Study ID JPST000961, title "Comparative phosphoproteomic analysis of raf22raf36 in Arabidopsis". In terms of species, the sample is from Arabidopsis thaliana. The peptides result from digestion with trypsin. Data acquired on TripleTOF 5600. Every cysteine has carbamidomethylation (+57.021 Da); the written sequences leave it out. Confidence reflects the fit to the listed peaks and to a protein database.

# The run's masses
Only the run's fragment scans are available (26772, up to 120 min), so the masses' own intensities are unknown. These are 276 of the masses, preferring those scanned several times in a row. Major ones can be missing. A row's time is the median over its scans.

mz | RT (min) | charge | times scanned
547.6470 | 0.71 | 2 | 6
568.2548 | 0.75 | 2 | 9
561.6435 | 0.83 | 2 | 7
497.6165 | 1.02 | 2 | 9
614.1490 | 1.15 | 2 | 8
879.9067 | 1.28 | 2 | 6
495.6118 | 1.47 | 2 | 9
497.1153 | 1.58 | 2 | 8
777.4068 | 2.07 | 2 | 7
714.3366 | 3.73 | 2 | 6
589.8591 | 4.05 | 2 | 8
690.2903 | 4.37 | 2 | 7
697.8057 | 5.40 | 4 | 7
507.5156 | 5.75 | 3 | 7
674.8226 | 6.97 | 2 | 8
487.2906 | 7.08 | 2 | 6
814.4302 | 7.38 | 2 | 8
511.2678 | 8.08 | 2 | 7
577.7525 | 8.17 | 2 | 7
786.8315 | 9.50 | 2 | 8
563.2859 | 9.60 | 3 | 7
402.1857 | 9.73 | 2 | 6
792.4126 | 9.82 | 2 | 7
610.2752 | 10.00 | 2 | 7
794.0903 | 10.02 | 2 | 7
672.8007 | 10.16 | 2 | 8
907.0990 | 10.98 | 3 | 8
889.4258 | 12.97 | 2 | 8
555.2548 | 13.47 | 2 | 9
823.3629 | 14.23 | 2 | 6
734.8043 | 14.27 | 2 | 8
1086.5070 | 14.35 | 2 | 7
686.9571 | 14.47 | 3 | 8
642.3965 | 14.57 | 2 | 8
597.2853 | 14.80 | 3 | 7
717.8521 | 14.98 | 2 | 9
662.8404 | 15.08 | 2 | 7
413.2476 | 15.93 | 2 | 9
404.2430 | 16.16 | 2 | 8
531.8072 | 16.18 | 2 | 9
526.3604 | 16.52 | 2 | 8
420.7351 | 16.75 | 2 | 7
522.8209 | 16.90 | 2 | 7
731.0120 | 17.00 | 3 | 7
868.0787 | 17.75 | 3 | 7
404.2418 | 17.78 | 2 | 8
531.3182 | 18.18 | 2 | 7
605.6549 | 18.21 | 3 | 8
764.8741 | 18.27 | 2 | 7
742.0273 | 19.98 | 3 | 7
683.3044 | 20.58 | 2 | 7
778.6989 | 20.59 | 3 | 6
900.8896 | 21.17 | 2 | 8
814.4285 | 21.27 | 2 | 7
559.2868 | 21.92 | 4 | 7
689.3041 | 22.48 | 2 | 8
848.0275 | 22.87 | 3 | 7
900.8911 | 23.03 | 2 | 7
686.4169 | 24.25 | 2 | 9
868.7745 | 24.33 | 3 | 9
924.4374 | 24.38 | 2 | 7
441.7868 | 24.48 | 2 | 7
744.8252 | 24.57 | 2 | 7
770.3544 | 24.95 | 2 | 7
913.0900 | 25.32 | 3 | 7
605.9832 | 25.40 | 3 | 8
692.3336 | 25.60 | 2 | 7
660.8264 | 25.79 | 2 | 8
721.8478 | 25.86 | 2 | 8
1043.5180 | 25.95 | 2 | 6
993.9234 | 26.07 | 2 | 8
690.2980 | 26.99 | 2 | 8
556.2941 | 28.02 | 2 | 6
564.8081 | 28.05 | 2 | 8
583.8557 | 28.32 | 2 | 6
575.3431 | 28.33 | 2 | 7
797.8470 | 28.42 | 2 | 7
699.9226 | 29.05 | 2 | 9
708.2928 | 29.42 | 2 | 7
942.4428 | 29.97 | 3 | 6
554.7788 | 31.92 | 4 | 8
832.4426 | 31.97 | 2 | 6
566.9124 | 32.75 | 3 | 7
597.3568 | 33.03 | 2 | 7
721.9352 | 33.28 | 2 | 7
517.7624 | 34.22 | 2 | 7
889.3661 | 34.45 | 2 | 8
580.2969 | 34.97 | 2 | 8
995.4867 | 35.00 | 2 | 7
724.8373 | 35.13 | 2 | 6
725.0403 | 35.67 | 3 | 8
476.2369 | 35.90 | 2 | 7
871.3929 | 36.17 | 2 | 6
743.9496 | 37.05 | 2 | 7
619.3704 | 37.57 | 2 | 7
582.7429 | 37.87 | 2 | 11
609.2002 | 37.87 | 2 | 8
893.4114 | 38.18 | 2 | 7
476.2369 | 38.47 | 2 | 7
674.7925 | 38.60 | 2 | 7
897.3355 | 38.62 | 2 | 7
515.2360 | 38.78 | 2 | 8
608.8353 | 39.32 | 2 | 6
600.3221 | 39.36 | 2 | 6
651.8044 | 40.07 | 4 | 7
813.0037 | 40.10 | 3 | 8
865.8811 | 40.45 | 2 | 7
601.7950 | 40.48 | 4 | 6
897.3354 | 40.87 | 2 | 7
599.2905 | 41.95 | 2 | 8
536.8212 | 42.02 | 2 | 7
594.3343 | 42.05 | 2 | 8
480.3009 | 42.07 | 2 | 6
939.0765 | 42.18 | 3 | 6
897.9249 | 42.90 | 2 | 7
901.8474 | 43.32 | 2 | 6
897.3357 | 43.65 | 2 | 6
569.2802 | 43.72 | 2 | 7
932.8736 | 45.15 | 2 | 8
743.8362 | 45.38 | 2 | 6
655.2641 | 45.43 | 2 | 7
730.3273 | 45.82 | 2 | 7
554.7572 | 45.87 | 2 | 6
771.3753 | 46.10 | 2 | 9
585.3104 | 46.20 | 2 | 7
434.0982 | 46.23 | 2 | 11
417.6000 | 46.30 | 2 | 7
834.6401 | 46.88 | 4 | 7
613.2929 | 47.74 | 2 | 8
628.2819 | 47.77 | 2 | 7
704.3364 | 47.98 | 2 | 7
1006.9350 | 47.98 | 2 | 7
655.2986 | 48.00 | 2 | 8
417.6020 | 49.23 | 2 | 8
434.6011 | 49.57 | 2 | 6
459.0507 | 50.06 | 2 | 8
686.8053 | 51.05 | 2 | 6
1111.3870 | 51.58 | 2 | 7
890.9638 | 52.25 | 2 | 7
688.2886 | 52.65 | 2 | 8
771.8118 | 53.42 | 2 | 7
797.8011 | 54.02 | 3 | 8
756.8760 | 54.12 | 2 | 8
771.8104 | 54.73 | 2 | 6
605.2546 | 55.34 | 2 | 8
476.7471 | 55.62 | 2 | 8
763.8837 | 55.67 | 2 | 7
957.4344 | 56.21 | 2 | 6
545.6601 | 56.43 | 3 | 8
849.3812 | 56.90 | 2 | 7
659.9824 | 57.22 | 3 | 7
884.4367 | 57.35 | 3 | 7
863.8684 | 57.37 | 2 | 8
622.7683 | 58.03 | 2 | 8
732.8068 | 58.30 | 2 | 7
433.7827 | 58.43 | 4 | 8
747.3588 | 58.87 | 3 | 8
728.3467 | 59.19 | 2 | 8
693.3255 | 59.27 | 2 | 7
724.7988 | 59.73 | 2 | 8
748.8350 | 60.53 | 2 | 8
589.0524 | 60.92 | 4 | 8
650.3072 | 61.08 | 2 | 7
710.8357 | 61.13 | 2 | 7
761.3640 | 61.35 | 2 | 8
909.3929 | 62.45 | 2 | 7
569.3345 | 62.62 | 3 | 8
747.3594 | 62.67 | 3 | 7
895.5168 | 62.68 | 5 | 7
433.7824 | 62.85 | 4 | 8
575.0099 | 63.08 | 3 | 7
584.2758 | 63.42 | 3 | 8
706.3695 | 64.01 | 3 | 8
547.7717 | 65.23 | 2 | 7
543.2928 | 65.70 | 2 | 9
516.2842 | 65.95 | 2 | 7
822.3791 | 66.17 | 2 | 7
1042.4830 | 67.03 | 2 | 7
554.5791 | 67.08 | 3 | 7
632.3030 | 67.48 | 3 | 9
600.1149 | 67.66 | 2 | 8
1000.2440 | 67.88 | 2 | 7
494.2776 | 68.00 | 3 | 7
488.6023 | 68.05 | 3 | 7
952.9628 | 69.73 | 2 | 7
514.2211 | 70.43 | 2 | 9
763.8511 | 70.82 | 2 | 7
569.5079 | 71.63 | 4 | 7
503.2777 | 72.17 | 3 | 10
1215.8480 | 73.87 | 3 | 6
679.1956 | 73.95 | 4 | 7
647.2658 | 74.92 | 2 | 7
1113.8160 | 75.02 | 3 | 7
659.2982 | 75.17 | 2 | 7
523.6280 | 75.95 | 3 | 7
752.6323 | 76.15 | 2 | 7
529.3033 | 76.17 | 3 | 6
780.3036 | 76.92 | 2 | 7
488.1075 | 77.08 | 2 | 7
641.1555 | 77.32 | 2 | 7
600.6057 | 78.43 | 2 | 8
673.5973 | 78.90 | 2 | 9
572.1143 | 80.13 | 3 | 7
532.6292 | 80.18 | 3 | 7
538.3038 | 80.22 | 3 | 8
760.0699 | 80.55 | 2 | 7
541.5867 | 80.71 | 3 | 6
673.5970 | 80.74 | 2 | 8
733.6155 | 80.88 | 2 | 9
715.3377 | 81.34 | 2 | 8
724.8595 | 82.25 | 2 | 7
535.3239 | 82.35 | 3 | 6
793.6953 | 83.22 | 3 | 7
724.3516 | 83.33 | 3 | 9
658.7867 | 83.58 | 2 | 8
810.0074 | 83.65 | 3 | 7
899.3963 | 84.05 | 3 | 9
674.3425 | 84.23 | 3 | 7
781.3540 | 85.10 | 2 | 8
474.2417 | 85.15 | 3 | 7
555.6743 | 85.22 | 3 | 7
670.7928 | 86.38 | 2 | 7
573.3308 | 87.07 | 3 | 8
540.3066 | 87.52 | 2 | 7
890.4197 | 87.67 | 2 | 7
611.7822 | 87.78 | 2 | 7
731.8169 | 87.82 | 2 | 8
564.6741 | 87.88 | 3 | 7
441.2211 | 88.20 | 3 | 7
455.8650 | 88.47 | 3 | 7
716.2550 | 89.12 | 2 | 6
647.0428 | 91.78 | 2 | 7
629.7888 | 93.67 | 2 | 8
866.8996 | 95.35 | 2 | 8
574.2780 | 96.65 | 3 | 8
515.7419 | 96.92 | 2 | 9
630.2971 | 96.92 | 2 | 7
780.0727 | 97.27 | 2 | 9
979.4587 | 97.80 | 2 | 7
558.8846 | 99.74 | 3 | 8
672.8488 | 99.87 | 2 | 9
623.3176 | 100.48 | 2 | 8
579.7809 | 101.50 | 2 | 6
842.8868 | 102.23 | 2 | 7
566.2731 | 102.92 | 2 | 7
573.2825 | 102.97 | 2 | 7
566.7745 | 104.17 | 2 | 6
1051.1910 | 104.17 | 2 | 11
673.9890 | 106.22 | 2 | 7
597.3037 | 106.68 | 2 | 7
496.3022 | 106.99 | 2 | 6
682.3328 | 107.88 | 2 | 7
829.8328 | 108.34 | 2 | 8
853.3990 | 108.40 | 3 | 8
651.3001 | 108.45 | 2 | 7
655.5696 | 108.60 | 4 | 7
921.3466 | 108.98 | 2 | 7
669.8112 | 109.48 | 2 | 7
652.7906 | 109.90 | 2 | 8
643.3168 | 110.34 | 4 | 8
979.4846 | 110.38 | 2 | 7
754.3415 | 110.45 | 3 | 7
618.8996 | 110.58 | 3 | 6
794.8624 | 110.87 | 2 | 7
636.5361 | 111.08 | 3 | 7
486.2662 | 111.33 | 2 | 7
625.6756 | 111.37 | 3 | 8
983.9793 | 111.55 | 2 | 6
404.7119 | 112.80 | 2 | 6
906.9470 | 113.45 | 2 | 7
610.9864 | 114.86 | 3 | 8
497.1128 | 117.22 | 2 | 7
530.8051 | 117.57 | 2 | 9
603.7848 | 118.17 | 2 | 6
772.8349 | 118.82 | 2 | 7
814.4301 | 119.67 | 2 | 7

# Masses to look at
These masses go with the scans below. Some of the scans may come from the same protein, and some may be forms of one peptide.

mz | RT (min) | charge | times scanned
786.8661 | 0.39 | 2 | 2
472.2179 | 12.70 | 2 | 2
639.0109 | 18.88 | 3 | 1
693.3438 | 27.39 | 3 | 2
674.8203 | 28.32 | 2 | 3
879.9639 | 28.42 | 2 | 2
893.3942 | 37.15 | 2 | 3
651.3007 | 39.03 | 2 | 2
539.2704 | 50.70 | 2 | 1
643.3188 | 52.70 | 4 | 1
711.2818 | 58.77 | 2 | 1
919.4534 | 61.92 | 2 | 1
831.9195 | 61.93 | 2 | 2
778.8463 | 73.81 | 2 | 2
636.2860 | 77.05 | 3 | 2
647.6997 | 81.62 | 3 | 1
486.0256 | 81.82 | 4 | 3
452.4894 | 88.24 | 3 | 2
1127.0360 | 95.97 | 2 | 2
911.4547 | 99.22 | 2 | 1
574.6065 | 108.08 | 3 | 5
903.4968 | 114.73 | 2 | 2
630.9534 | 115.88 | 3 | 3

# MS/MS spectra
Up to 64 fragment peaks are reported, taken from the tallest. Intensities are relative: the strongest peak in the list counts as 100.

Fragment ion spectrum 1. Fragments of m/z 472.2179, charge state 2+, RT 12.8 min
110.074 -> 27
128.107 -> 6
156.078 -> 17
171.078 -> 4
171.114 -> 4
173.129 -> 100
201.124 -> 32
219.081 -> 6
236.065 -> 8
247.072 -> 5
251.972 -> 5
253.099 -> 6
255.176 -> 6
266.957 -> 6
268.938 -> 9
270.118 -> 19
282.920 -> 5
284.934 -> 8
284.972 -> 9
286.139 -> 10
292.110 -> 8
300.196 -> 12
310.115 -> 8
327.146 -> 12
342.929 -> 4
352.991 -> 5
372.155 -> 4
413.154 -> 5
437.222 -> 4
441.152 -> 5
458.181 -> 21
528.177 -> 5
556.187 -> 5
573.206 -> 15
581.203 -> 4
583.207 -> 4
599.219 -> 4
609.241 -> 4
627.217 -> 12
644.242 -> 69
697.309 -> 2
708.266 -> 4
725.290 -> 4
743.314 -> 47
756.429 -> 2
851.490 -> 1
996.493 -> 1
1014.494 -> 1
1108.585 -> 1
Assignments: 110.074 immonium H, 156.078 y1, 171.114 int VA, 173.129 a2, 201.124 b2, 270.118 y2, 286.139 int VAD, 300.196 b3, 310.115 y3-NH3, 327.146 y3, 372.155 y7++, 441.152 y4-NH3, 458.181 y4, 556.187 y5-NH3, 573.206 y5, 627.217 y6-NH3, 644.242 y6, 725.290 y7-H2O, 743.314 y7
Best hit: SLVADMGNH
Reliability: 99%
Also possible: -
Protein: Bet v I/Major latex protein domain-containing protein (At4g23680, A0A178V4S8)

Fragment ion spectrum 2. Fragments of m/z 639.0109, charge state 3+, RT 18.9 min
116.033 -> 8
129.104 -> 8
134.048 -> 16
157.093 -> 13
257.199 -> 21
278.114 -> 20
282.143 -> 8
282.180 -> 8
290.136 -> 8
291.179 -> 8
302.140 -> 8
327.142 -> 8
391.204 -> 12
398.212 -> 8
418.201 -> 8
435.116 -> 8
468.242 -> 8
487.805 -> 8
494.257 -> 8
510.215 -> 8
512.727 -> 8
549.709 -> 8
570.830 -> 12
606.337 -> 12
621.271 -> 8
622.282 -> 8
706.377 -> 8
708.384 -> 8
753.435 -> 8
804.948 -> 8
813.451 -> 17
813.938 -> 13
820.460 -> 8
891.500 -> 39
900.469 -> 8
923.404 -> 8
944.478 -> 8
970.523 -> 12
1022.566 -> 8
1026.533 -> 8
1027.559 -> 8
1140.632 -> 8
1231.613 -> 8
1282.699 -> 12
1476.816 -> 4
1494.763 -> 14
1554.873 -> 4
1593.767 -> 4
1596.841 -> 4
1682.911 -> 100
Assignments: 116.033 y1-H2O, 129.104 b2++, 257.199 b2, 278.114 int YN, 282.180 int PAI, 290.136 y3, 570.830 b10++, 606.337 b11++, 706.377 b13++, 804.948 b15-NH3++, 813.451 b15++, 891.500 b17++, 1027.559 b9, 1140.632 b10, 1282.699 b12, 1682.911 b16
Best hit: KKPDPAIYNLAAETLGVD
Reliability: 99%
Also possible: -
Protein: hypothetical protein (AT9943_LOCUS13066, A0A7G2EW72)

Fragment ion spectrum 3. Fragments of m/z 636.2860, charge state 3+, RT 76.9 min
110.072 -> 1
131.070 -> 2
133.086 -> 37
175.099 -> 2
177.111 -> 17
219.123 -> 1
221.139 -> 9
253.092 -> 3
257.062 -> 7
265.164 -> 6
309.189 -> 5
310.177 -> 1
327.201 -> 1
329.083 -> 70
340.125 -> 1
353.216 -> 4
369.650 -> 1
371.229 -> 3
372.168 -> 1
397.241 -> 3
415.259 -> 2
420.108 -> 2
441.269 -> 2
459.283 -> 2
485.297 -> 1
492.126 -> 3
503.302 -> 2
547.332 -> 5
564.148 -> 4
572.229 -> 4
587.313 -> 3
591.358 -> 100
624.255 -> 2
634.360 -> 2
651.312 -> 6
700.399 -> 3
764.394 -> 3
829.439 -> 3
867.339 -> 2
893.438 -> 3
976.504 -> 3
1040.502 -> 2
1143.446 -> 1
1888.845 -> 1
Assignments: 110.072 immonium H, 253.092 b2, 340.125 b3, 369.650 b6++, 572.229 b9++, 587.313 y5-CH4SO, 624.255 b5, 651.312 y5, 700.399 y6-CH4SO, 764.394 y6, 829.439 y7-CH4SO, 867.339 b7, 893.438 y7, 976.504 y8-CH4SO, 1040.502 y8, 1143.446 b9
Best hit: DHSFHNEFEISEM(ox)LR
Reliability: 90%
Also possible: -
Protein: Glutamate decarboxylase 2 (GAD2, Q42472)

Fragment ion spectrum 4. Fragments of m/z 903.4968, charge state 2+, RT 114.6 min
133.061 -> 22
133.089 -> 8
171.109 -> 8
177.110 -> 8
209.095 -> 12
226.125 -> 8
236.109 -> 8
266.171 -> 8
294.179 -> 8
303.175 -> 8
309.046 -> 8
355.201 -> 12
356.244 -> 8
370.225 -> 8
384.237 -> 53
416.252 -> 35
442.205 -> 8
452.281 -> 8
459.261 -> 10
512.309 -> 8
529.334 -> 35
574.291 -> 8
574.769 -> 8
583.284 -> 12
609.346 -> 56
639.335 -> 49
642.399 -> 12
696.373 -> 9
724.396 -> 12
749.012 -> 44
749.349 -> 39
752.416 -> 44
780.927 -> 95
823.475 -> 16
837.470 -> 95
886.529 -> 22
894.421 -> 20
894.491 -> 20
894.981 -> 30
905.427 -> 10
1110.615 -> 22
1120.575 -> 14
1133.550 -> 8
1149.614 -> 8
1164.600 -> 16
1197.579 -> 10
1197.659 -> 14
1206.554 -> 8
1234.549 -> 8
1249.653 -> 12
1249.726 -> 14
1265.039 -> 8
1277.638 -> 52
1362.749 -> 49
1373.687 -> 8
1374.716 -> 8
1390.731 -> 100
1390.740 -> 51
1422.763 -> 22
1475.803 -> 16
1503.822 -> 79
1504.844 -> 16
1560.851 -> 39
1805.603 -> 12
Assignments: 133.061 y1, 356.244 a3, 384.237 b3, 416.252 y4, 512.309 y5-NH3, 529.334 y5, 609.346 b5, 639.335 b11++, 696.373 b6, 752.416 b13++, 780.927 b14++, 837.470 b15++, 894.491 precursor-H2O++, 894.981 precursor-NH3++, 1110.615 y10, 1197.659 y11, 1362.749 a12, 1390.740 b12, 1422.763 y13, 1503.822 b13, 1560.851 b14
Best hit: NRIPQSPQENLILGLN
Reliability: 99%
Also possible: -
Protein: 26S proteasome non-ATPase regulatory subunit 8 homolog A (RPN12A, Q9SGW3)

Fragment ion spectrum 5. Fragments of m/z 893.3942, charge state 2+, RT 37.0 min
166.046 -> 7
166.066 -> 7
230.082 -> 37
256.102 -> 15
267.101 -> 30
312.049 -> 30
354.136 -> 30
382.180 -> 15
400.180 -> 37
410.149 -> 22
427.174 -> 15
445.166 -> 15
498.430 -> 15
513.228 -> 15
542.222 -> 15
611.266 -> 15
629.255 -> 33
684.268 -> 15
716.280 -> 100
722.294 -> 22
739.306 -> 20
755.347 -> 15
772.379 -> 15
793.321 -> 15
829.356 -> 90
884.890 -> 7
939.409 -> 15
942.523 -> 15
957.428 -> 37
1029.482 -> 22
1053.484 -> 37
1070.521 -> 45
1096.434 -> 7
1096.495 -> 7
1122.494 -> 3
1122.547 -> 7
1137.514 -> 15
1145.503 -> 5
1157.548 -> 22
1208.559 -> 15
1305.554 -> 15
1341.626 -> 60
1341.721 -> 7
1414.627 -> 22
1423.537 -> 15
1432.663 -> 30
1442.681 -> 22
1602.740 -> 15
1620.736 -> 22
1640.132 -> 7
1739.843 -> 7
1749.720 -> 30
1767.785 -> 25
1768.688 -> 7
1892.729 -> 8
Assignments: 267.101 y2, 354.136 y3, 445.166 b4, 542.222 b5, 629.255 b6, 716.280 y7, 739.306 b7-H2O, 829.356 y8, 884.890 precursor-NH3++, 939.409 b9-H2O, 957.428 b9, 1029.482 y10, 1053.484 b10-NH3, 1070.521 b10, 1157.548 b11, 1341.626 y13, 1414.627 b14-H2O, 1432.663 b14, 1442.681 y14, 1602.740 b16-H2O, 1620.736 b16
Best hit: DNNTPSQSIISSSTSTM(ox)
Reliability: 99%
Also possible: -
Protein: 26S proteasome non-ATPase regulatory subunit 3 homolog A (RPN3A, Q9LNU4)

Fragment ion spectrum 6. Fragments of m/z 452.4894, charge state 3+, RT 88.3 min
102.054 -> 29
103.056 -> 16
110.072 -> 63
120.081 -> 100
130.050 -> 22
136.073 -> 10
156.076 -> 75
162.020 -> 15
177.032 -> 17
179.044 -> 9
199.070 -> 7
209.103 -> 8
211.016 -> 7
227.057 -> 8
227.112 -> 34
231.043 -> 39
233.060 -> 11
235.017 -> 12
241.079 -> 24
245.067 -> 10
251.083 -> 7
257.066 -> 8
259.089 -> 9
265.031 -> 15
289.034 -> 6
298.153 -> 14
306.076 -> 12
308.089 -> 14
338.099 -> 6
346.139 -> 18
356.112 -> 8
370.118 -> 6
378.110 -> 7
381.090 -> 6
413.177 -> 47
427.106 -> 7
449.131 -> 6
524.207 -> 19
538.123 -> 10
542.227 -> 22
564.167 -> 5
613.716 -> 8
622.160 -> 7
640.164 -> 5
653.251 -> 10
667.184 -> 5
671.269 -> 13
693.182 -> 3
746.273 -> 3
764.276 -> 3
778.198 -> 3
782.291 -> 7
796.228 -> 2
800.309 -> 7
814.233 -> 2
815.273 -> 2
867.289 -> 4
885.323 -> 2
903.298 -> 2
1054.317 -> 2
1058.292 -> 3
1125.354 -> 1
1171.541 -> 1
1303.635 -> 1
Assignments: none
Best hit: no peptide assigned

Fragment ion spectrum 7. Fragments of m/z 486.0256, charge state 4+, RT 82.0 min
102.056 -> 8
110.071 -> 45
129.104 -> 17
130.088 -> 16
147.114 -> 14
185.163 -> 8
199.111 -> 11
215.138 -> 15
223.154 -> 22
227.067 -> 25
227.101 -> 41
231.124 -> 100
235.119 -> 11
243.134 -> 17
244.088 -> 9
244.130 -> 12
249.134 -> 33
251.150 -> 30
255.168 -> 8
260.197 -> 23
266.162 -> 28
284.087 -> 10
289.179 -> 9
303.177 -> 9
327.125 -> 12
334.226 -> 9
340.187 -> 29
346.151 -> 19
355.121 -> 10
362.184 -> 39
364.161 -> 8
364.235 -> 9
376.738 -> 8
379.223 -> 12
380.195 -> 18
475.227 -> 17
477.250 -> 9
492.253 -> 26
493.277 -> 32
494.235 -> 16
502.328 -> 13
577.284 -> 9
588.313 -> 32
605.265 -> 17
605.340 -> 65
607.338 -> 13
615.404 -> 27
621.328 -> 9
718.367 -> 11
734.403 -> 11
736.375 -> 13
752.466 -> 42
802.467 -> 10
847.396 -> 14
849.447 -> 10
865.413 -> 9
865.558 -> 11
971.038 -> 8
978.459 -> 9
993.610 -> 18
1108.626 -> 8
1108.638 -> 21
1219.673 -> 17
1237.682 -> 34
Assignments: 102.056 immonium E, 110.071 immonium H, 129.104 y1-H2O, 130.088 y1-NH3, 147.114 y1, 215.138 int EL-CO, 223.154 int IH-CO, 227.101 int PE, 235.119 int HP, 243.134 int EL, 249.134 b2-NH3, 251.150 int IH, 260.197 y2, 266.162 b2, 303.177 b5++, 340.187 int PEL, 346.151 int HPE-H2O, 362.184 int HIE-H2O, 364.161 int HPE, 364.235 int IHI, 376.738 y6++, 380.195 int HIE, 475.227 b4-NH3, 492.253 b4, 493.277 int IHIE, 502.328 y4, 588.313 b5-NH3, 605.340 b5, 615.404 y5, 752.466 y6, 865.558 y7, 993.610 y9, 1108.638 y10, 1219.673 y11-H2O, 1237.682 y11
Best hit: KHPELVEDGAIHIEIIK
Reliability: 99%
Also possible: -
Protein: Porphobilinogen deaminase, chloroplastic (HEMC, Q43316)

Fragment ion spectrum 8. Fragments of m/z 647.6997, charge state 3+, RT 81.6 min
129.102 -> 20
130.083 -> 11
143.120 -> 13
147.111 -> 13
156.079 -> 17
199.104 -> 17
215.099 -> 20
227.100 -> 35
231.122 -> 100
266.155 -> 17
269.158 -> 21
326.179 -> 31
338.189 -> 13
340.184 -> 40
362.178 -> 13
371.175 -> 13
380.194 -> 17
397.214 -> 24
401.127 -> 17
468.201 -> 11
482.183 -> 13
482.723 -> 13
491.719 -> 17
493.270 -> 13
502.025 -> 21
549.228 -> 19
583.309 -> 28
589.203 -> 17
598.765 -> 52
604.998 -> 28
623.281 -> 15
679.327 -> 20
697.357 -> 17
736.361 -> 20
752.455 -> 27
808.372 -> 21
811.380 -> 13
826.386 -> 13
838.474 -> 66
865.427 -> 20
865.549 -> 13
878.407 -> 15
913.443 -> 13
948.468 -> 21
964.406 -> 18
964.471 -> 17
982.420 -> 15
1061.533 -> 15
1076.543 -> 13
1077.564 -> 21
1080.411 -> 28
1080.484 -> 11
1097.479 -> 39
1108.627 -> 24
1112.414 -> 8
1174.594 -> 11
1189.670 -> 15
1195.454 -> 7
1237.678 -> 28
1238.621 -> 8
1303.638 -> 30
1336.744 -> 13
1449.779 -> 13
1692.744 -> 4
Same neutral mass as scan 7, at another charge and at about the same time. The peaks in common include scan 7's y1, y6, y7, y10 and y11.
Assignments: 129.102 y1-H2O, 147.111 y1, 604.998 y16+++, 752.455 y6, 838.474 y15++, 865.549 y7, 948.468 b8, 1076.543 b10, 1108.627 y10, 1237.678 y11, 1336.744 y12
Best hit: KHPELVEDGAIHIEIIK
Reliability: 99%
Also possible: -
Protein: Porphobilinogen deaminase, chloroplastic (HEMC, Q43316)

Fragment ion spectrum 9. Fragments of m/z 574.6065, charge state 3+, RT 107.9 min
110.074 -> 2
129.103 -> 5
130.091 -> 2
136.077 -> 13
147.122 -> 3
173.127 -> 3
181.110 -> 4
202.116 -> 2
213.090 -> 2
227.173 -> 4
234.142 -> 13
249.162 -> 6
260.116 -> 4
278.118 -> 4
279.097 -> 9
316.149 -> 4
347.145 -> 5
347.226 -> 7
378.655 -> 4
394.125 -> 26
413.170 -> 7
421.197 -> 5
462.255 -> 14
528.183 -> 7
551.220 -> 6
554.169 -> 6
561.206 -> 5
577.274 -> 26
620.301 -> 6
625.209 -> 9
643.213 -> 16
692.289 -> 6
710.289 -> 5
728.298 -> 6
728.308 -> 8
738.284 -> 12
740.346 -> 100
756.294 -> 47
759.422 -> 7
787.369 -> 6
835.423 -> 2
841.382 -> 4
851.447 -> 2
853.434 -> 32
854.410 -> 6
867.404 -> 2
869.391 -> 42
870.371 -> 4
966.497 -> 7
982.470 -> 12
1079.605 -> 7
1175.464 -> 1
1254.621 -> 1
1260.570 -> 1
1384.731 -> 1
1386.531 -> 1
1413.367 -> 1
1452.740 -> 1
Assignments: 110.074 immonium H, 129.103 y1-H2O, 136.077 immonium Y, 227.173 int LI, 234.142 y2, 279.097 int YD, 316.149 int DLS, 347.226 y3, 378.655 b7++, 394.125 int YDD, 462.255 y4, 554.169 b5-H2O, 577.274 y5, 625.209 b6-H2O, 643.213 b6, 728.298 a7, 738.284 b7-H2O, 740.346 y6, 756.294 b7, 835.423 y7-H2O, 841.382 a8, 853.434 y7, 869.391 b8, 966.497 y8, 982.470 b9, 1079.605 y9, 1260.570 b11
Best hit: DN(deam)GM(ox)HALIIYDDLSK
Reliability: 90%
Also possible: DN(deam)GMH(ox)ALIIYDDLSK, 5%
Protein: ATP synthase subunit alpha, mitochondrial (ATPA, P92549)

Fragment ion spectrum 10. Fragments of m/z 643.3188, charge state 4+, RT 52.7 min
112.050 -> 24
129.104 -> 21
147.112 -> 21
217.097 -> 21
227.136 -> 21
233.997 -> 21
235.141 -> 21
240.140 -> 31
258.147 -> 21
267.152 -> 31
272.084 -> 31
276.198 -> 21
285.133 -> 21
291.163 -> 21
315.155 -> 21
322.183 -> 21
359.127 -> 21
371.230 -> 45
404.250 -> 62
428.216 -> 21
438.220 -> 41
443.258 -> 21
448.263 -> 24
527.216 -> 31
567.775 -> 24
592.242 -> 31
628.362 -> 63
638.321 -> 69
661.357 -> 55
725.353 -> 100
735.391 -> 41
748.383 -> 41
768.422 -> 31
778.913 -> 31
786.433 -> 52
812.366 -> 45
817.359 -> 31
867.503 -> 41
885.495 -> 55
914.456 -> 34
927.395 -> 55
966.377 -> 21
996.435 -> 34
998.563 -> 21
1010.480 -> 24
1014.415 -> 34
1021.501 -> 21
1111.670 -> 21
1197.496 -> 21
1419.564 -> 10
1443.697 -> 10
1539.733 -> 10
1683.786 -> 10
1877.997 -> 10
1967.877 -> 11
Assignments: 129.104 b2++, 147.112 y1, 258.147 b4++, 291.163 y3, 371.230 b10+++, 404.250 y4, 443.258 b8++, 628.362 b5, 638.321 y6, 725.353 y7, 735.391 b14++, 748.383 y8-CH4SO, 768.422 b7-H2O, 778.913 b15++, 786.433 b7, 812.366 y8, 867.503 b8-H2O, 885.495 b8, 914.456 b18-H2O++, 927.395 y9, 996.435 y10-H2O, 1010.480 b20++, 1111.670 b10, 1197.496 y13-H2O
Best hit: KKEELGTVILDEGGSSDSSSM(ox)IGSK
Reliability: 99%
Also possible: -
Protein: HSR201 like protein (At4g15390, Q0WLD8)

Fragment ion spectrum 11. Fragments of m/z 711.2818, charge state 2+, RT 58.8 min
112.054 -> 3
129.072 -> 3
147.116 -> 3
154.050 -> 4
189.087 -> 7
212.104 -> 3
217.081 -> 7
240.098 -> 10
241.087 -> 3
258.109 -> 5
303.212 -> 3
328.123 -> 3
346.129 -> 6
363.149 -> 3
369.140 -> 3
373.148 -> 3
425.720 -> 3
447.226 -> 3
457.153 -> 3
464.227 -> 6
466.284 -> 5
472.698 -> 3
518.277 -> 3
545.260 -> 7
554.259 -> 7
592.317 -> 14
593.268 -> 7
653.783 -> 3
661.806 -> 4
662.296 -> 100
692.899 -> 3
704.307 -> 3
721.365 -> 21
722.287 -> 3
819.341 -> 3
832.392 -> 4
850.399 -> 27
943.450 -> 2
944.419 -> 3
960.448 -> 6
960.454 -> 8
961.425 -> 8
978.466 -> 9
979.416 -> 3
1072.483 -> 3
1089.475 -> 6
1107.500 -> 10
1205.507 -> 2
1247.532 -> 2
Assignments: 147.116 y1, 189.087 a2, 217.081 b2, 240.098 int EQ-H2O, 258.109 int EQ, 303.212 y2, 346.129 b3, 457.153 b4-NH3, 466.284 y3, 554.259 y9-H3PO4++, 592.317 y5-H3PO4, 662.296 precursor-H3PO4++, 721.365 y6-H3PO4, 819.341 y6, 850.399 y7-H3PO4, 978.466 y8-H3PO4, 1107.500 y9-H3PO4, 1205.507 y9
Best hit: SEEQEEGS(ph)YRK
Reliability: 99%
Also possible: -
Protein: Uncharacterized protein At5g39570 (At5g39570, Q9FKA5)

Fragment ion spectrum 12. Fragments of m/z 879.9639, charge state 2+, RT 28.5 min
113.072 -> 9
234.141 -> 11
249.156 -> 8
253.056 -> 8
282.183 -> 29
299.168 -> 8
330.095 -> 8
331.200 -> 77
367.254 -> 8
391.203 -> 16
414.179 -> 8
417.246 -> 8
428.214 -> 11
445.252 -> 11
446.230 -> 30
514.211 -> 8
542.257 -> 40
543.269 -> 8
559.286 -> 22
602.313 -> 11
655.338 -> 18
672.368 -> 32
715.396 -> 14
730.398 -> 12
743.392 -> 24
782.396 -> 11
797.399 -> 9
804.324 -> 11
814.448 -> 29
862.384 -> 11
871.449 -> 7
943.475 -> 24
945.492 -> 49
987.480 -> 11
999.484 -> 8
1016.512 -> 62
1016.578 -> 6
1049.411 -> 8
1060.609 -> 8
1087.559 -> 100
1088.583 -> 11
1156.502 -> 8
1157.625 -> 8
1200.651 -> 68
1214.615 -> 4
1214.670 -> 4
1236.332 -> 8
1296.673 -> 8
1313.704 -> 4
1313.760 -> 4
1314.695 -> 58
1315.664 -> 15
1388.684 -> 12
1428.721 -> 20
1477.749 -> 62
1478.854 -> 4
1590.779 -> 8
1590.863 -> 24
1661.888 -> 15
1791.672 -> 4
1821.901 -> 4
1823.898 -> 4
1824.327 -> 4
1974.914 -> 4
Assignments: 234.141 y2, 282.183 b3, 331.200 y3, 428.214 y4-H2O, 445.252 b4, 446.230 y4, 542.257 b5-NH3, 559.286 b5, 602.313 y6, 655.338 b6-NH3, 672.368 b6, 715.396 y7, 814.448 b8, 871.449 precursor-NH3++, 943.475 b9, 945.492 y9, 999.484 y10-NH3, 1016.512 y10, 1087.559 y11, 1157.625 b11, 1200.651 y12, 1296.673 b13-NH3, 1313.704 b13, 1314.695 y13, 1428.721 b14, 1477.749 y14, 1590.863 y15, 1661.888 y16
Best hit: PAIYNLAAETLGVDPSK
Reliability: 99%
Also possible: -
Protein: hypothetical protein (AT9943_LOCUS13066, A0A7G2EW72)

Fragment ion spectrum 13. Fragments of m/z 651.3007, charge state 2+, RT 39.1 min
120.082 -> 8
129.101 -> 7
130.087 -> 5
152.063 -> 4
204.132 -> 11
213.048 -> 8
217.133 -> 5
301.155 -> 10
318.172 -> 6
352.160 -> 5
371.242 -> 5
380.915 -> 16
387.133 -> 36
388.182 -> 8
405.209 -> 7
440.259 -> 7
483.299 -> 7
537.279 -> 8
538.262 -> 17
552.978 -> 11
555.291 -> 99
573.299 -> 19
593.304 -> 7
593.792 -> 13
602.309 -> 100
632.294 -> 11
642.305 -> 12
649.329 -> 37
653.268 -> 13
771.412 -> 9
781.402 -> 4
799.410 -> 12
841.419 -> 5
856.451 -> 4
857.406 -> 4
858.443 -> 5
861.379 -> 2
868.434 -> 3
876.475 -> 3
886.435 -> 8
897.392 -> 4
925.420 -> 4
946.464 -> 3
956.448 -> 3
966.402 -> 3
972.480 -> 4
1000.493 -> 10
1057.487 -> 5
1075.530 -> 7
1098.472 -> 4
Assignments: 120.082 immonium F, 130.087 y1-NH3, 204.132 y2, 301.155 y3-NH3, 318.172 y3, 371.242 b3, 388.182 y4-NH3, 405.209 y4, 440.259 b4-H3PO4, 555.291 b5-H3PO4, 602.309 precursor-H3PO4++, 632.294 y6-NH3, 649.329 y6, 653.268 b5, 799.410 b7-H3PO4, 886.435 b8-H3PO4, 897.392 b7, 946.464 y9-H3PO4, 966.402 b8-H2O, 1000.493 b9-H3PO4, 1057.487 b10-H3PO4, 1098.472 b9
Best hit: RTLS(ph)DPFSNGK
Reliability: 98%
Also possible: -
Protein: Putative methylesterase 14, chloroplastic (MES14, Q9FVW3)

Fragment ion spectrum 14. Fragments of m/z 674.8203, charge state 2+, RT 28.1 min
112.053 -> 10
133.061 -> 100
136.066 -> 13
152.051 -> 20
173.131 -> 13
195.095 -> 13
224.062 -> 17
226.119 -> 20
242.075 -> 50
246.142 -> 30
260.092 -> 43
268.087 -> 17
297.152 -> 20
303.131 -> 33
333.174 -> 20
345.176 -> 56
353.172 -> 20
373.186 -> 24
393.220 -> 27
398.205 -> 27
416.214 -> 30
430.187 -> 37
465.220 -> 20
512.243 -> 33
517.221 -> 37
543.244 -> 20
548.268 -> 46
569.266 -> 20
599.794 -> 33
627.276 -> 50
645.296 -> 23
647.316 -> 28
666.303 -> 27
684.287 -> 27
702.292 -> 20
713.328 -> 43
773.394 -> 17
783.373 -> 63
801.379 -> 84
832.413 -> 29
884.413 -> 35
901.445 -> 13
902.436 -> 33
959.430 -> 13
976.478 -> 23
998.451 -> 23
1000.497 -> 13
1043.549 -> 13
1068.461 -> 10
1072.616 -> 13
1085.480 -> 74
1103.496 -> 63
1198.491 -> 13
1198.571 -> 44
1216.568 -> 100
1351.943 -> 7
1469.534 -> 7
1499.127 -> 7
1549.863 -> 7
Assignments: 133.061 y1, 242.075 b3-H2O, 246.142 y2, 260.092 b3, 303.131 int TNS, 333.174 y3, 416.214 int TNSI, 430.187 b5, 517.221 b6, 548.268 y5, 627.276 b7-H2O, 645.296 b7, 666.303 precursor-NH3++, 684.287 b8-H2O, 702.292 b8, 783.373 b9-H2O, 801.379 b9, 832.413 y8, 884.413 b10-H2O, 901.445 y9-H2O, 902.436 b10, 959.430 y10-NH3, 976.478 y10, 998.451 b11-H2O, 1085.480 b12-H2O, 1103.496 b12, 1198.571 b13-H2O, 1216.568 b13
Best hit: DSGIGSQGVTNSIN
Reliability: 99%
Also possible: -
Protein: NADP-dependent glyceraldehyde-3-phosphate dehydrogenase (ALDH11A3, Q1WIQ6)

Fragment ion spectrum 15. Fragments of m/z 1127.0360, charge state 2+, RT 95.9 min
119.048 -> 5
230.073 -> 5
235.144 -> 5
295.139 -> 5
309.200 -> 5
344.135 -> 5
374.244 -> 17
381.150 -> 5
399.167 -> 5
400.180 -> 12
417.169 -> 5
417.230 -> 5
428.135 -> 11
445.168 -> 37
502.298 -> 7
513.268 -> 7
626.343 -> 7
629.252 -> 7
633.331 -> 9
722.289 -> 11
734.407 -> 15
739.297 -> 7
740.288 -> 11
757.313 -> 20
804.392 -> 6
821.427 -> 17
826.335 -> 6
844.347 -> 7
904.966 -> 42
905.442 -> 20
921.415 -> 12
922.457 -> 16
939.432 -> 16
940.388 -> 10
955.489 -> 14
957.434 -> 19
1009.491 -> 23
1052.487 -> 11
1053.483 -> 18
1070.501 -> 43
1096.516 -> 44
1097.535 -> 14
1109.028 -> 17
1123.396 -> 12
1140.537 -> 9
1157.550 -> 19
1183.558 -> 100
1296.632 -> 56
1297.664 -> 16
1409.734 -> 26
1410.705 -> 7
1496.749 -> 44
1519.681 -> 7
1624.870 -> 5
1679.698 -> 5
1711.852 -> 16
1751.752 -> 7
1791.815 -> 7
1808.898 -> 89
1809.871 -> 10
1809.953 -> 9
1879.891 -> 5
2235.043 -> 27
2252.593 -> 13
Against scan 5, this peptide measures about 467.28 Da heavier. Recurring here: scan 5's b4, b6, b9, b10 and b11. Shifted by that mass: scan 5's y3 to 821.427 (y7 here), y7 to 1183.558 (y11 here), y8 to 1296.632 (y12 here), y10 to 1496.749 (y14 here), y13 to 1808.898 (y17 here).
Assignments: 230.073 b2, 374.244 y3, 400.180 int NTPS, 417.169 a4, 428.135 b4-NH3, 445.168 b4, 502.298 y4, 513.268 int PSQSI, 629.252 b6, 633.331 y5, 739.297 b7-H2O, 740.288 b7-NH3, 757.313 b7, 804.392 y7-NH3, 821.427 y7, 826.335 b8-H2O, 844.347 b8, 904.966 y17++, 905.442 y8-NH3, 922.457 y8, 939.432 b9-H2O, 940.388 b9-NH3, 955.489 y18++, 957.434 b9, 1009.491 y9, 1052.487 b10-H2O, 1053.483 b10-NH3, 1070.501 b10, 1096.516 y10, 1140.537 b11-NH3, 1157.550 b11, 1183.558 y11, 1296.632 y12, 1409.734 y13, 1496.749 y14, 1519.681 b15, 1711.852 y16, 1751.752 b17, 1808.898 y17
Best hit: DNNTPSQSIISSSTSTMQNLK
Reliability: 99%
Also possible: -
Protein: 26S proteasome non-ATPase regulatory subunit 3 homolog A (RPN3A, Q9LNU4)

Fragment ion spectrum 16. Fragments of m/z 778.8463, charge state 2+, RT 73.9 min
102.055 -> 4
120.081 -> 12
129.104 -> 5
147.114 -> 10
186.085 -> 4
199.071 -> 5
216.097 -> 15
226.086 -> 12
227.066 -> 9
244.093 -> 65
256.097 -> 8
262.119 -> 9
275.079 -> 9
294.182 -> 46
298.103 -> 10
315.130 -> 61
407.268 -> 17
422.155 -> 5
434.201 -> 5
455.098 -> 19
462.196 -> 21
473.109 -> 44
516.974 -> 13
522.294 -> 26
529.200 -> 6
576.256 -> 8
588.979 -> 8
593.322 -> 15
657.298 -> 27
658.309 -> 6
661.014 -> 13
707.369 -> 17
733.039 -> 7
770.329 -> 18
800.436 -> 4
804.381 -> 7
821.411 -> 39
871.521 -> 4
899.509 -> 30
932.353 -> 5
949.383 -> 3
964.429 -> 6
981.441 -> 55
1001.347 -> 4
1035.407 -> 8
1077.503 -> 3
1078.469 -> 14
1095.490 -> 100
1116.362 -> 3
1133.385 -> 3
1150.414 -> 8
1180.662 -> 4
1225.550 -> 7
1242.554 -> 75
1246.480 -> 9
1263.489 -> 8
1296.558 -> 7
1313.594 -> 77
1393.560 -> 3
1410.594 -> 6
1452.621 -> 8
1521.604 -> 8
Assignments: 102.055 immonium E, 120.081 immonium F, 129.104 y1-H2O, 147.114 y1, 216.097 a2, 226.086 b2-H2O, 227.066 b2-NH3, 244.093 b2, 262.119 int FN, 275.079 int NC, 294.182 y2, 298.103 b3-NH3, 315.130 b3, 407.268 y3, 434.201 a4, 462.196 b4, 522.294 y4, 593.322 y5, 657.298 y11++, 707.369 y6, 770.329 precursor-NH3++, 804.381 y7-NH3, 821.411 y7, 964.429 y8-NH3, 981.441 y8, 1035.407 b9, 1078.469 y9-NH3, 1095.490 y9, 1133.385 b10-NH3, 1150.414 b10, 1225.550 y10-NH3, 1242.554 y10, 1246.480 b11-NH3, 1263.489 b11, 1296.558 y11-NH3, 1313.594 y11, 1393.560 b12-NH3, 1410.594 b12
Best hit: NEAFNCNNADIFK
Reliability: 99%
Also possible: -
Protein: 3-oxo-Delta(4,5)-steroid 5-beta-reductase (VEP1, Q9STX2)

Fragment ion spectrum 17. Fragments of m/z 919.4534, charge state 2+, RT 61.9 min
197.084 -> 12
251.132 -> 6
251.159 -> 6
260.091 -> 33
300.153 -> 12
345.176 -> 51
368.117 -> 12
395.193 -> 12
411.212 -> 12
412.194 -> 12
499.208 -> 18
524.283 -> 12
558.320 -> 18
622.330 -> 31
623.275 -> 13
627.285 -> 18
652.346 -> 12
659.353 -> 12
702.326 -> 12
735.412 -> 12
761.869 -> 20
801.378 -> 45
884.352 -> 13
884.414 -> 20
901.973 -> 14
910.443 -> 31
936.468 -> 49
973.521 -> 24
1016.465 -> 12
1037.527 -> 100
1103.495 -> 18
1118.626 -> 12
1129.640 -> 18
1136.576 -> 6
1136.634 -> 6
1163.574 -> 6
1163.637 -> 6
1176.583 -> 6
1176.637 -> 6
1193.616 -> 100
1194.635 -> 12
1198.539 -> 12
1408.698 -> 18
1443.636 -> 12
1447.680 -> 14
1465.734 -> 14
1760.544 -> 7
Against scan 14, the neutral mass is about 489.27 Da heavier. Recurring here: that scan's b3, b9 and b12. Moved by the same mass: that scan's y1 to 622.330 (y5 here), y2 to 735.412 (y6 here), y5 to 1037.527 (y9 here), y10 to 1465.734 (y14 here).
Assignments: 260.091 b3, 395.193 y3, 499.208 b6-H2O, 558.320 y5-CH4SO, 622.330 y5, 627.285 b7-H2O, 652.346 y12-H2O++, 735.412 y6, 801.378 b9, 884.414 b10-H2O, 910.443 precursor-H2O++, 936.468 y8, 1016.465 b11, 1037.527 y9, 1103.495 b12, 1136.576 y10, 1176.583 y11-NH3, 1193.616 y11, 1408.698 y13, 1465.734 y14
Best hit: DSGIGSQGVTNSINLM(ox)TK
Reliability: 99%
Also possible: -
Protein: NADP-dependent glyceraldehyde-3-phosphate dehydrogenase (ALDH11A3, Q1WIQ6)

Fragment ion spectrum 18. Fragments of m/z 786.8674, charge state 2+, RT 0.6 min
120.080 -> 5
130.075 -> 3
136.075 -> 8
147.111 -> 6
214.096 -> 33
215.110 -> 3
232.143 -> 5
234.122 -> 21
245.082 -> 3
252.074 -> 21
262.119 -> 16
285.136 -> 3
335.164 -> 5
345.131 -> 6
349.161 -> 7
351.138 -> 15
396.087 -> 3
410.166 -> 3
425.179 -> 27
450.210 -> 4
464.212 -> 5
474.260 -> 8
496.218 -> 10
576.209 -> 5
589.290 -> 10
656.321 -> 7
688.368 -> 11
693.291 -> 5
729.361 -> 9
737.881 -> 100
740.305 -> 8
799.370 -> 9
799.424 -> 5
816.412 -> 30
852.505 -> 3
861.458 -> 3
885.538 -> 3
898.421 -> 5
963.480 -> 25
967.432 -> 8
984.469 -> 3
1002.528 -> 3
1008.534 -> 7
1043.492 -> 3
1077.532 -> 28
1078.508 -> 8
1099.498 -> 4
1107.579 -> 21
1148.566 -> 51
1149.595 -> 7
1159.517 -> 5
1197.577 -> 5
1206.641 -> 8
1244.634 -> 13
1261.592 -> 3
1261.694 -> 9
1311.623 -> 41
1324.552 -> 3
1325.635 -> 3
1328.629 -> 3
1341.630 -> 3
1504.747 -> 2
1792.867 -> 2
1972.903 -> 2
Assignments: 120.080 immonium F, 136.075 immonium Y, 215.110 y2-NH3, 232.143 y2, 234.122 a2, 262.119 b2, 425.179 b3, 474.260 y4, 496.218 b4, 589.290 y5, 656.321 y11++, 688.368 y6, 740.305 b6-NH3, 816.412 y7, 963.480 y8, 967.432 b8-NH3, 984.469 b8, 1077.532 y9, 1099.498 b9, 1148.566 y10, 1311.623 y11, 1341.630 b11
Best hit: NFYANFQVDEIGR
Reliability: 90%
Also possible: -
Protein: ATP synthase subunit alpha, mitochondrial (ATPA, P92549)

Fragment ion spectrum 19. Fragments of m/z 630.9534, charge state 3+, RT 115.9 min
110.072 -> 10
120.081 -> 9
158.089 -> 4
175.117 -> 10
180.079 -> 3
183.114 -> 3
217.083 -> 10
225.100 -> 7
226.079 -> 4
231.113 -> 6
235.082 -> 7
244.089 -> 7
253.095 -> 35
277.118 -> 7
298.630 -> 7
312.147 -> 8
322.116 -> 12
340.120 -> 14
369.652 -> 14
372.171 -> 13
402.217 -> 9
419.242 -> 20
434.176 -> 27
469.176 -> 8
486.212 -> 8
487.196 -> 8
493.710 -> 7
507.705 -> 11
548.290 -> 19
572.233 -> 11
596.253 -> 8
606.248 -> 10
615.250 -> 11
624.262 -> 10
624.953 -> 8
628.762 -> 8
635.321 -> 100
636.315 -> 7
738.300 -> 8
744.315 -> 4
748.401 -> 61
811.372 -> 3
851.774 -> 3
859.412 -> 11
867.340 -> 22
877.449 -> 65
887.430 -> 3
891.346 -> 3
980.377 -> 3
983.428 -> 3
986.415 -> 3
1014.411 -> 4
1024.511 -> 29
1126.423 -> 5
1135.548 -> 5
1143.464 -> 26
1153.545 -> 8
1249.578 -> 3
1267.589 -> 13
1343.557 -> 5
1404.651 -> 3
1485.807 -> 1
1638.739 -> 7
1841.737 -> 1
Relative to scan 3, the neutral mass is about 16.00 Da lighter. Shared peaks include scan 3's b2, b3, b5, b6++, b7, b9 and b9++. Moved by the same mass: scan 3's y5 to 635.321, y6 to 748.401, y7 to 877.449, y8 to 1024.511.
Assignments: 110.072 immonium H, 120.081 immonium F, 175.117 y1, 217.083 int SE, 225.100 a2, 235.082 b2-H2O, 253.095 b2, 277.118 int EF, 322.116 b3-H2O, 340.120 b3, 369.652 b6++, 402.217 y3-NH3, 419.242 y3, 434.176 b7++, 469.176 b4-H2O, 486.212 int SFHN, 487.196 b4, 507.705 b8++, 548.290 y4, 572.233 b9++, 606.248 b5-H2O, 624.262 b5, 624.953 precursor-H2O+++, 628.762 b10++, 635.321 y5, 738.300 b6, 748.401 y6, 811.372 y13-NH3++, 867.340 b7, 877.449 y7, 986.415 a8, 1014.411 b8, 1024.511 y8, 1126.423 b9-NH3, 1135.548 y9-H2O, 1143.464 b9, 1153.545 y9, 1249.578 y10-H2O, 1267.589 y10, 1343.557 b11, 1404.651 y11, 1638.739 y13
Best hit: DHSFHNEFEISEMLR
Reliability: 99%
Also possible: -
Protein: Glutamate decarboxylase 2 (GAD2, Q42472)

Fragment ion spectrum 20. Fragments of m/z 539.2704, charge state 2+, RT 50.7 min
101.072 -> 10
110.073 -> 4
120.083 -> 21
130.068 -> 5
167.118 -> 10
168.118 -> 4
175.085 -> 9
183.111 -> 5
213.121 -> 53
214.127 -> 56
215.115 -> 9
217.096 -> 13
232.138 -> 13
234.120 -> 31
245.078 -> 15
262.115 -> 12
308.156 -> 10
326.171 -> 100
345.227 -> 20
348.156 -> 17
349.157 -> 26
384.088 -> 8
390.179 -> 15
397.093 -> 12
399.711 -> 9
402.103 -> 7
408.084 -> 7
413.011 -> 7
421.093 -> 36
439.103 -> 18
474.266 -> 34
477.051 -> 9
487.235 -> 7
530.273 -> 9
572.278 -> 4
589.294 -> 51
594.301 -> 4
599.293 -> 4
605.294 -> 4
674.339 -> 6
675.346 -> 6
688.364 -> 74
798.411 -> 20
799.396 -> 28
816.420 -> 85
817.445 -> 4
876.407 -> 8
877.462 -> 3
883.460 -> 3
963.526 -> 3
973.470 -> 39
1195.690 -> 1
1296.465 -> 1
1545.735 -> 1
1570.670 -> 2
Relative to scan 18, this peptide measures about 495.19 Da lighter. Recurring here: that scan's b2, y2, y4, y5, y6 and y7.
Assignments: 101.072 immonium Q, 120.083 immonium F, 215.115 y2-NH3, 232.138 y2, 234.120 a2, 245.078 int DE, 262.115 b2, 345.227 y3, 390.179 b3, 399.711 y7-H2O++, 474.266 y4, 530.273 precursor-H2O++, 572.278 y5-NH3, 589.294 y5, 688.364 y6, 798.411 y7-H2O, 799.396 y7-NH3, 816.420 y7
Best hit: NFQVDEIGR
Reliability: 99%
Also possible: -
Protein: ATP synthase subunit alpha, mitochondrial (ATPA, P92549)

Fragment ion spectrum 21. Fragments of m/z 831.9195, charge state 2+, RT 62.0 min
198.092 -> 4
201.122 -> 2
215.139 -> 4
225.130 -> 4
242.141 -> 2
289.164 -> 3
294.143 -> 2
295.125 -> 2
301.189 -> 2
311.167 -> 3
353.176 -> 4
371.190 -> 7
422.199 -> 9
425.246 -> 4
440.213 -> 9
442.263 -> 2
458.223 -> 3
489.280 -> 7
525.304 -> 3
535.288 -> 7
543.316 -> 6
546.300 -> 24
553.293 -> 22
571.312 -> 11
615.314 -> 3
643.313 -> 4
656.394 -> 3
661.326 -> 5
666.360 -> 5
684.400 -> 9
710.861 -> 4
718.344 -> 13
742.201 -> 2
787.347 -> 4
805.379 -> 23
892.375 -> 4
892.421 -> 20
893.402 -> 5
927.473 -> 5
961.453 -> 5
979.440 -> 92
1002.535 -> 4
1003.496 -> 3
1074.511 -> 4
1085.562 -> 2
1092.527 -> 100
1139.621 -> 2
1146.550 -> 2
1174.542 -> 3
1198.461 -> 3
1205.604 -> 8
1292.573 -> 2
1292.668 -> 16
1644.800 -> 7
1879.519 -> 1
Assignments: 201.122 int SI, 215.139 a2, 289.164 y2, 353.176 b3-H2O, 371.190 b3, 440.213 b4-H2O, 442.263 int LQSI, 458.223 b4, 489.280 y4, 543.316 a5, 546.300 y5, 553.293 b5-H2O, 571.312 b5, 643.313 y6-H2O, 656.394 a6, 661.326 y6, 684.400 b6, 710.861 y14++, 718.344 y7, 805.379 y8, 892.421 y9, 927.473 b9-H2O, 979.440 y10, 1074.511 y11-H2O, 1092.527 y11, 1174.542 b12, 1205.604 y12, 1292.668 y13
Best hit: ELQSIISSSGN(deam)GSLNR
Reliability: 99%
Also possible: -
Protein: Glycine--tRNA ligase, mitochondrial 1 (At1g29880, O23627)

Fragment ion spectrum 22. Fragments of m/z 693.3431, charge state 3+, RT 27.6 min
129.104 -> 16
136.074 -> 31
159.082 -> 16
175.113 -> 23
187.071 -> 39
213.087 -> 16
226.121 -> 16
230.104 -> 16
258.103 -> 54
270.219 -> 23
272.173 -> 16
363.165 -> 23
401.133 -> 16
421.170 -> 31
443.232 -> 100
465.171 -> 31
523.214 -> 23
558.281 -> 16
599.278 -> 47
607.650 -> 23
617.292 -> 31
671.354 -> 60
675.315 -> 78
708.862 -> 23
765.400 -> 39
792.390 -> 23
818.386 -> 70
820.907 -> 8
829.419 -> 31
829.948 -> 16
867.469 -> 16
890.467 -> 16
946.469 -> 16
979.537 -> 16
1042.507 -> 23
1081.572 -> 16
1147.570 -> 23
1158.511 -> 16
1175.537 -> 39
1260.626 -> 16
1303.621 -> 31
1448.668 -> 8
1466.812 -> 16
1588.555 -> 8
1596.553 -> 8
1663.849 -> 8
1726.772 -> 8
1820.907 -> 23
Assignments: 136.074 immonium Y, 187.071 b2, 258.103 b3, 272.173 y2, 363.165 int AYQ, 421.170 b4, 443.232 y4, 671.354 y6, 708.862 y12++, 765.400 y13++, 818.386 y7, 820.907 y14-NH3++, 829.419 y14++, 867.469 y8-CH4SO, 946.469 y16++, 1042.507 y9-H2O, 1147.570 b10, 1158.511 y10-NH3, 1175.537 y10, 1260.626 b11, 1303.621 y11, 1820.907 y15
Best hit: DAAYQIIKDELM(ox)LDGNPR
Reliability: 99%
Also possible: -
Protein: Glutamate decarboxylase 2 (GAD2, Q42472)

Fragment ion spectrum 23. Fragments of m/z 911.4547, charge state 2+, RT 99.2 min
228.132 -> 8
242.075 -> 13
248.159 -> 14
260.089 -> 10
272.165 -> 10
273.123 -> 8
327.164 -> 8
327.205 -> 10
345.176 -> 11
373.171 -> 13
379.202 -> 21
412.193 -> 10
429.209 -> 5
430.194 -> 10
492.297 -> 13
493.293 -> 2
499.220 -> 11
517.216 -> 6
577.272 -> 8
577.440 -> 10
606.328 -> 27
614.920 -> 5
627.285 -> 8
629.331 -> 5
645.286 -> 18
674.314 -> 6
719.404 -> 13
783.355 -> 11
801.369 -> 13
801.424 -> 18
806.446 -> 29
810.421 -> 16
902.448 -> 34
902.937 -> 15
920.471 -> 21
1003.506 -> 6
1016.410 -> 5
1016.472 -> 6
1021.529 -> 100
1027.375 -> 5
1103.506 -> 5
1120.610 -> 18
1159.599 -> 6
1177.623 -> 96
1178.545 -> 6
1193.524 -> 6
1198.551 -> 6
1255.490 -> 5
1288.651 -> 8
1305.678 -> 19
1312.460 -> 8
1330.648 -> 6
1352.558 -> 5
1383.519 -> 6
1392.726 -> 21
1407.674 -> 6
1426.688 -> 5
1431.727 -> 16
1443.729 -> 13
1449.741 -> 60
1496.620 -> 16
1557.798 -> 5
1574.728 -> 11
Against scan 17, this peptide measures about 16.00 Da lighter. Recurring here: that scan's b3, b9, b11 and b12. Moved by the same mass: scan 17's y3 to 379.202, y5 to 606.328, y6 to 719.404, y8 to 920.471, y9 to 1021.529.
Assignments: 242.075 b3-H2O, 248.159 y2, 260.089 b3, 345.176 a4, 373.171 b4, 379.202 y3, 429.209 int NSIN, 430.194 b5, 499.220 b6-H2O, 517.216 b6, 606.328 y5, 627.285 b7-H2O, 645.286 b7, 719.404 y6, 783.355 b9-H2O, 801.369 b9, 801.424 y16-H2O++, 806.446 y7, 810.421 y16++, 902.448 precursor-H2O++, 902.937 precursor-NH3++, 920.471 y8, 1003.506 y9-H2O, 1016.472 b11, 1021.529 y9, 1103.506 b12, 1120.610 y10, 1159.599 y11-H2O, 1177.623 y11, 1198.551 b13-H2O, 1288.651 y12-NH3, 1305.678 y12, 1330.648 b14, 1392.726 y13, 1426.688 b15-NH3, 1431.727 y14-H2O, 1443.729 b15, 1449.741 y14, 1574.728 b16
Best hit: DSGIGSQGVTNSINLMTK
Reliability: 99%
Also possible: -
Protein: NADP-dependent glyceraldehyde-3-phosphate dehydrogenase (ALDH11A3, Q1WIQ6)

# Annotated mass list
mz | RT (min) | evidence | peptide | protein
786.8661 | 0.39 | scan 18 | NFYANFQVDEIGR | ATPA
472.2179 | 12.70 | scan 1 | SLVADMGNH | Bet v I/Major latex protein domain-containing protein (A0A178V4S8)
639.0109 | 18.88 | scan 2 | KKPDPAIYNLAAETLGVD | hypothetical protein (A0A7G2EW72)
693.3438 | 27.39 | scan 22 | DAAYQIIKDELM(ox)LDGNPR | GAD2
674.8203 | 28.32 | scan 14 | DSGIGSQGVTNSIN | ALDH11A3
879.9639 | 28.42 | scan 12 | PAIYNLAAETLGVDPSK | hypothetical protein (A0A7G2EW72)
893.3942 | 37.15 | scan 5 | DNNTPSQSIISSSTSTM(ox) | RPN3A
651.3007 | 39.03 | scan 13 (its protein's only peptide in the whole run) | RTLS(ph)DPFSNGK | MES14 (rests on one peptide)
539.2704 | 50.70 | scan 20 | NFQVDEIGR | ATPA
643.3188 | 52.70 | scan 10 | KKEELGTVILDEGGSSDSSSM(ox)IGSK | HSR201 like protein (Q0WLD8)
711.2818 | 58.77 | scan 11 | SEEQEEGS(ph)YRK | At5g39570
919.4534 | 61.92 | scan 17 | DSGIGSQGVTNSINLM(ox)TK | ALDH11A3
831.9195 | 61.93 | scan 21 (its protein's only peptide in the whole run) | ELQSIISSSGN(deam)GSLNR | At1g29880 (rests on one peptide)
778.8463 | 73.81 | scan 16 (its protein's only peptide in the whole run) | NEAFNCNNADIFK | VEP1 (rests on one peptide)
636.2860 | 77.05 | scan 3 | DHSFHNEFEISEM(ox)LR | GAD2
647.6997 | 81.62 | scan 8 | KHPELVEDGAIHIEIIK | HEMC
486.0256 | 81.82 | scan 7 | KHPELVEDGAIHIEIIK | HEMC
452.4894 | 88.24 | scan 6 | not assigned | -
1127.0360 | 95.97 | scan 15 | DNNTPSQSIISSSTSTMQNLK | RPN3A
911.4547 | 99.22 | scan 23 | DSGIGSQGVTNSINLMTK | ALDH11A3
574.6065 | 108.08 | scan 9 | DN(deam)GM(ox)HALIIYDDLSK (site uncertain) | ATPA
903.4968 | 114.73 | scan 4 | NRIPQSPQENLILGLN | RPN12A
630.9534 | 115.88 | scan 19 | DHSFHNEFEISEMLR | GAD2

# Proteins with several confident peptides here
- Scans 2 and 12: 2 peptides of hypothetical protein (AT9943_LOCUS13066, A0A7G2EW72). These scans cover residues 232-252 of its 2445 residues.
- Scans 3, 19 and 22: 2 peptides of Glutamate decarboxylase 2 (GAD2, Q42472). These scans cover residues 39-56 and 381-395 of its 494 residues.
- Scans 5 and 15: 2 peptides of 26S proteasome non-ATPase regulatory subunit 3 homolog A (RPN3A, Q9LNU4). These scans cover residues 9-29 of its 488 residues.
- Scans 9, 18 and 20: 3 peptides of ATP synthase subunit alpha, mitochondrial (ATPA, P92549). These scans cover residues 20-32 and 262-276 of its 507 residues.
- Scans 14, 17 and 23: 2 peptides of NADP-dependent glyceraldehyde-3-phosphate dehydrogenase (ALDH11A3, Q1WIQ6). These scans cover residues 463-480 of its 496 residues.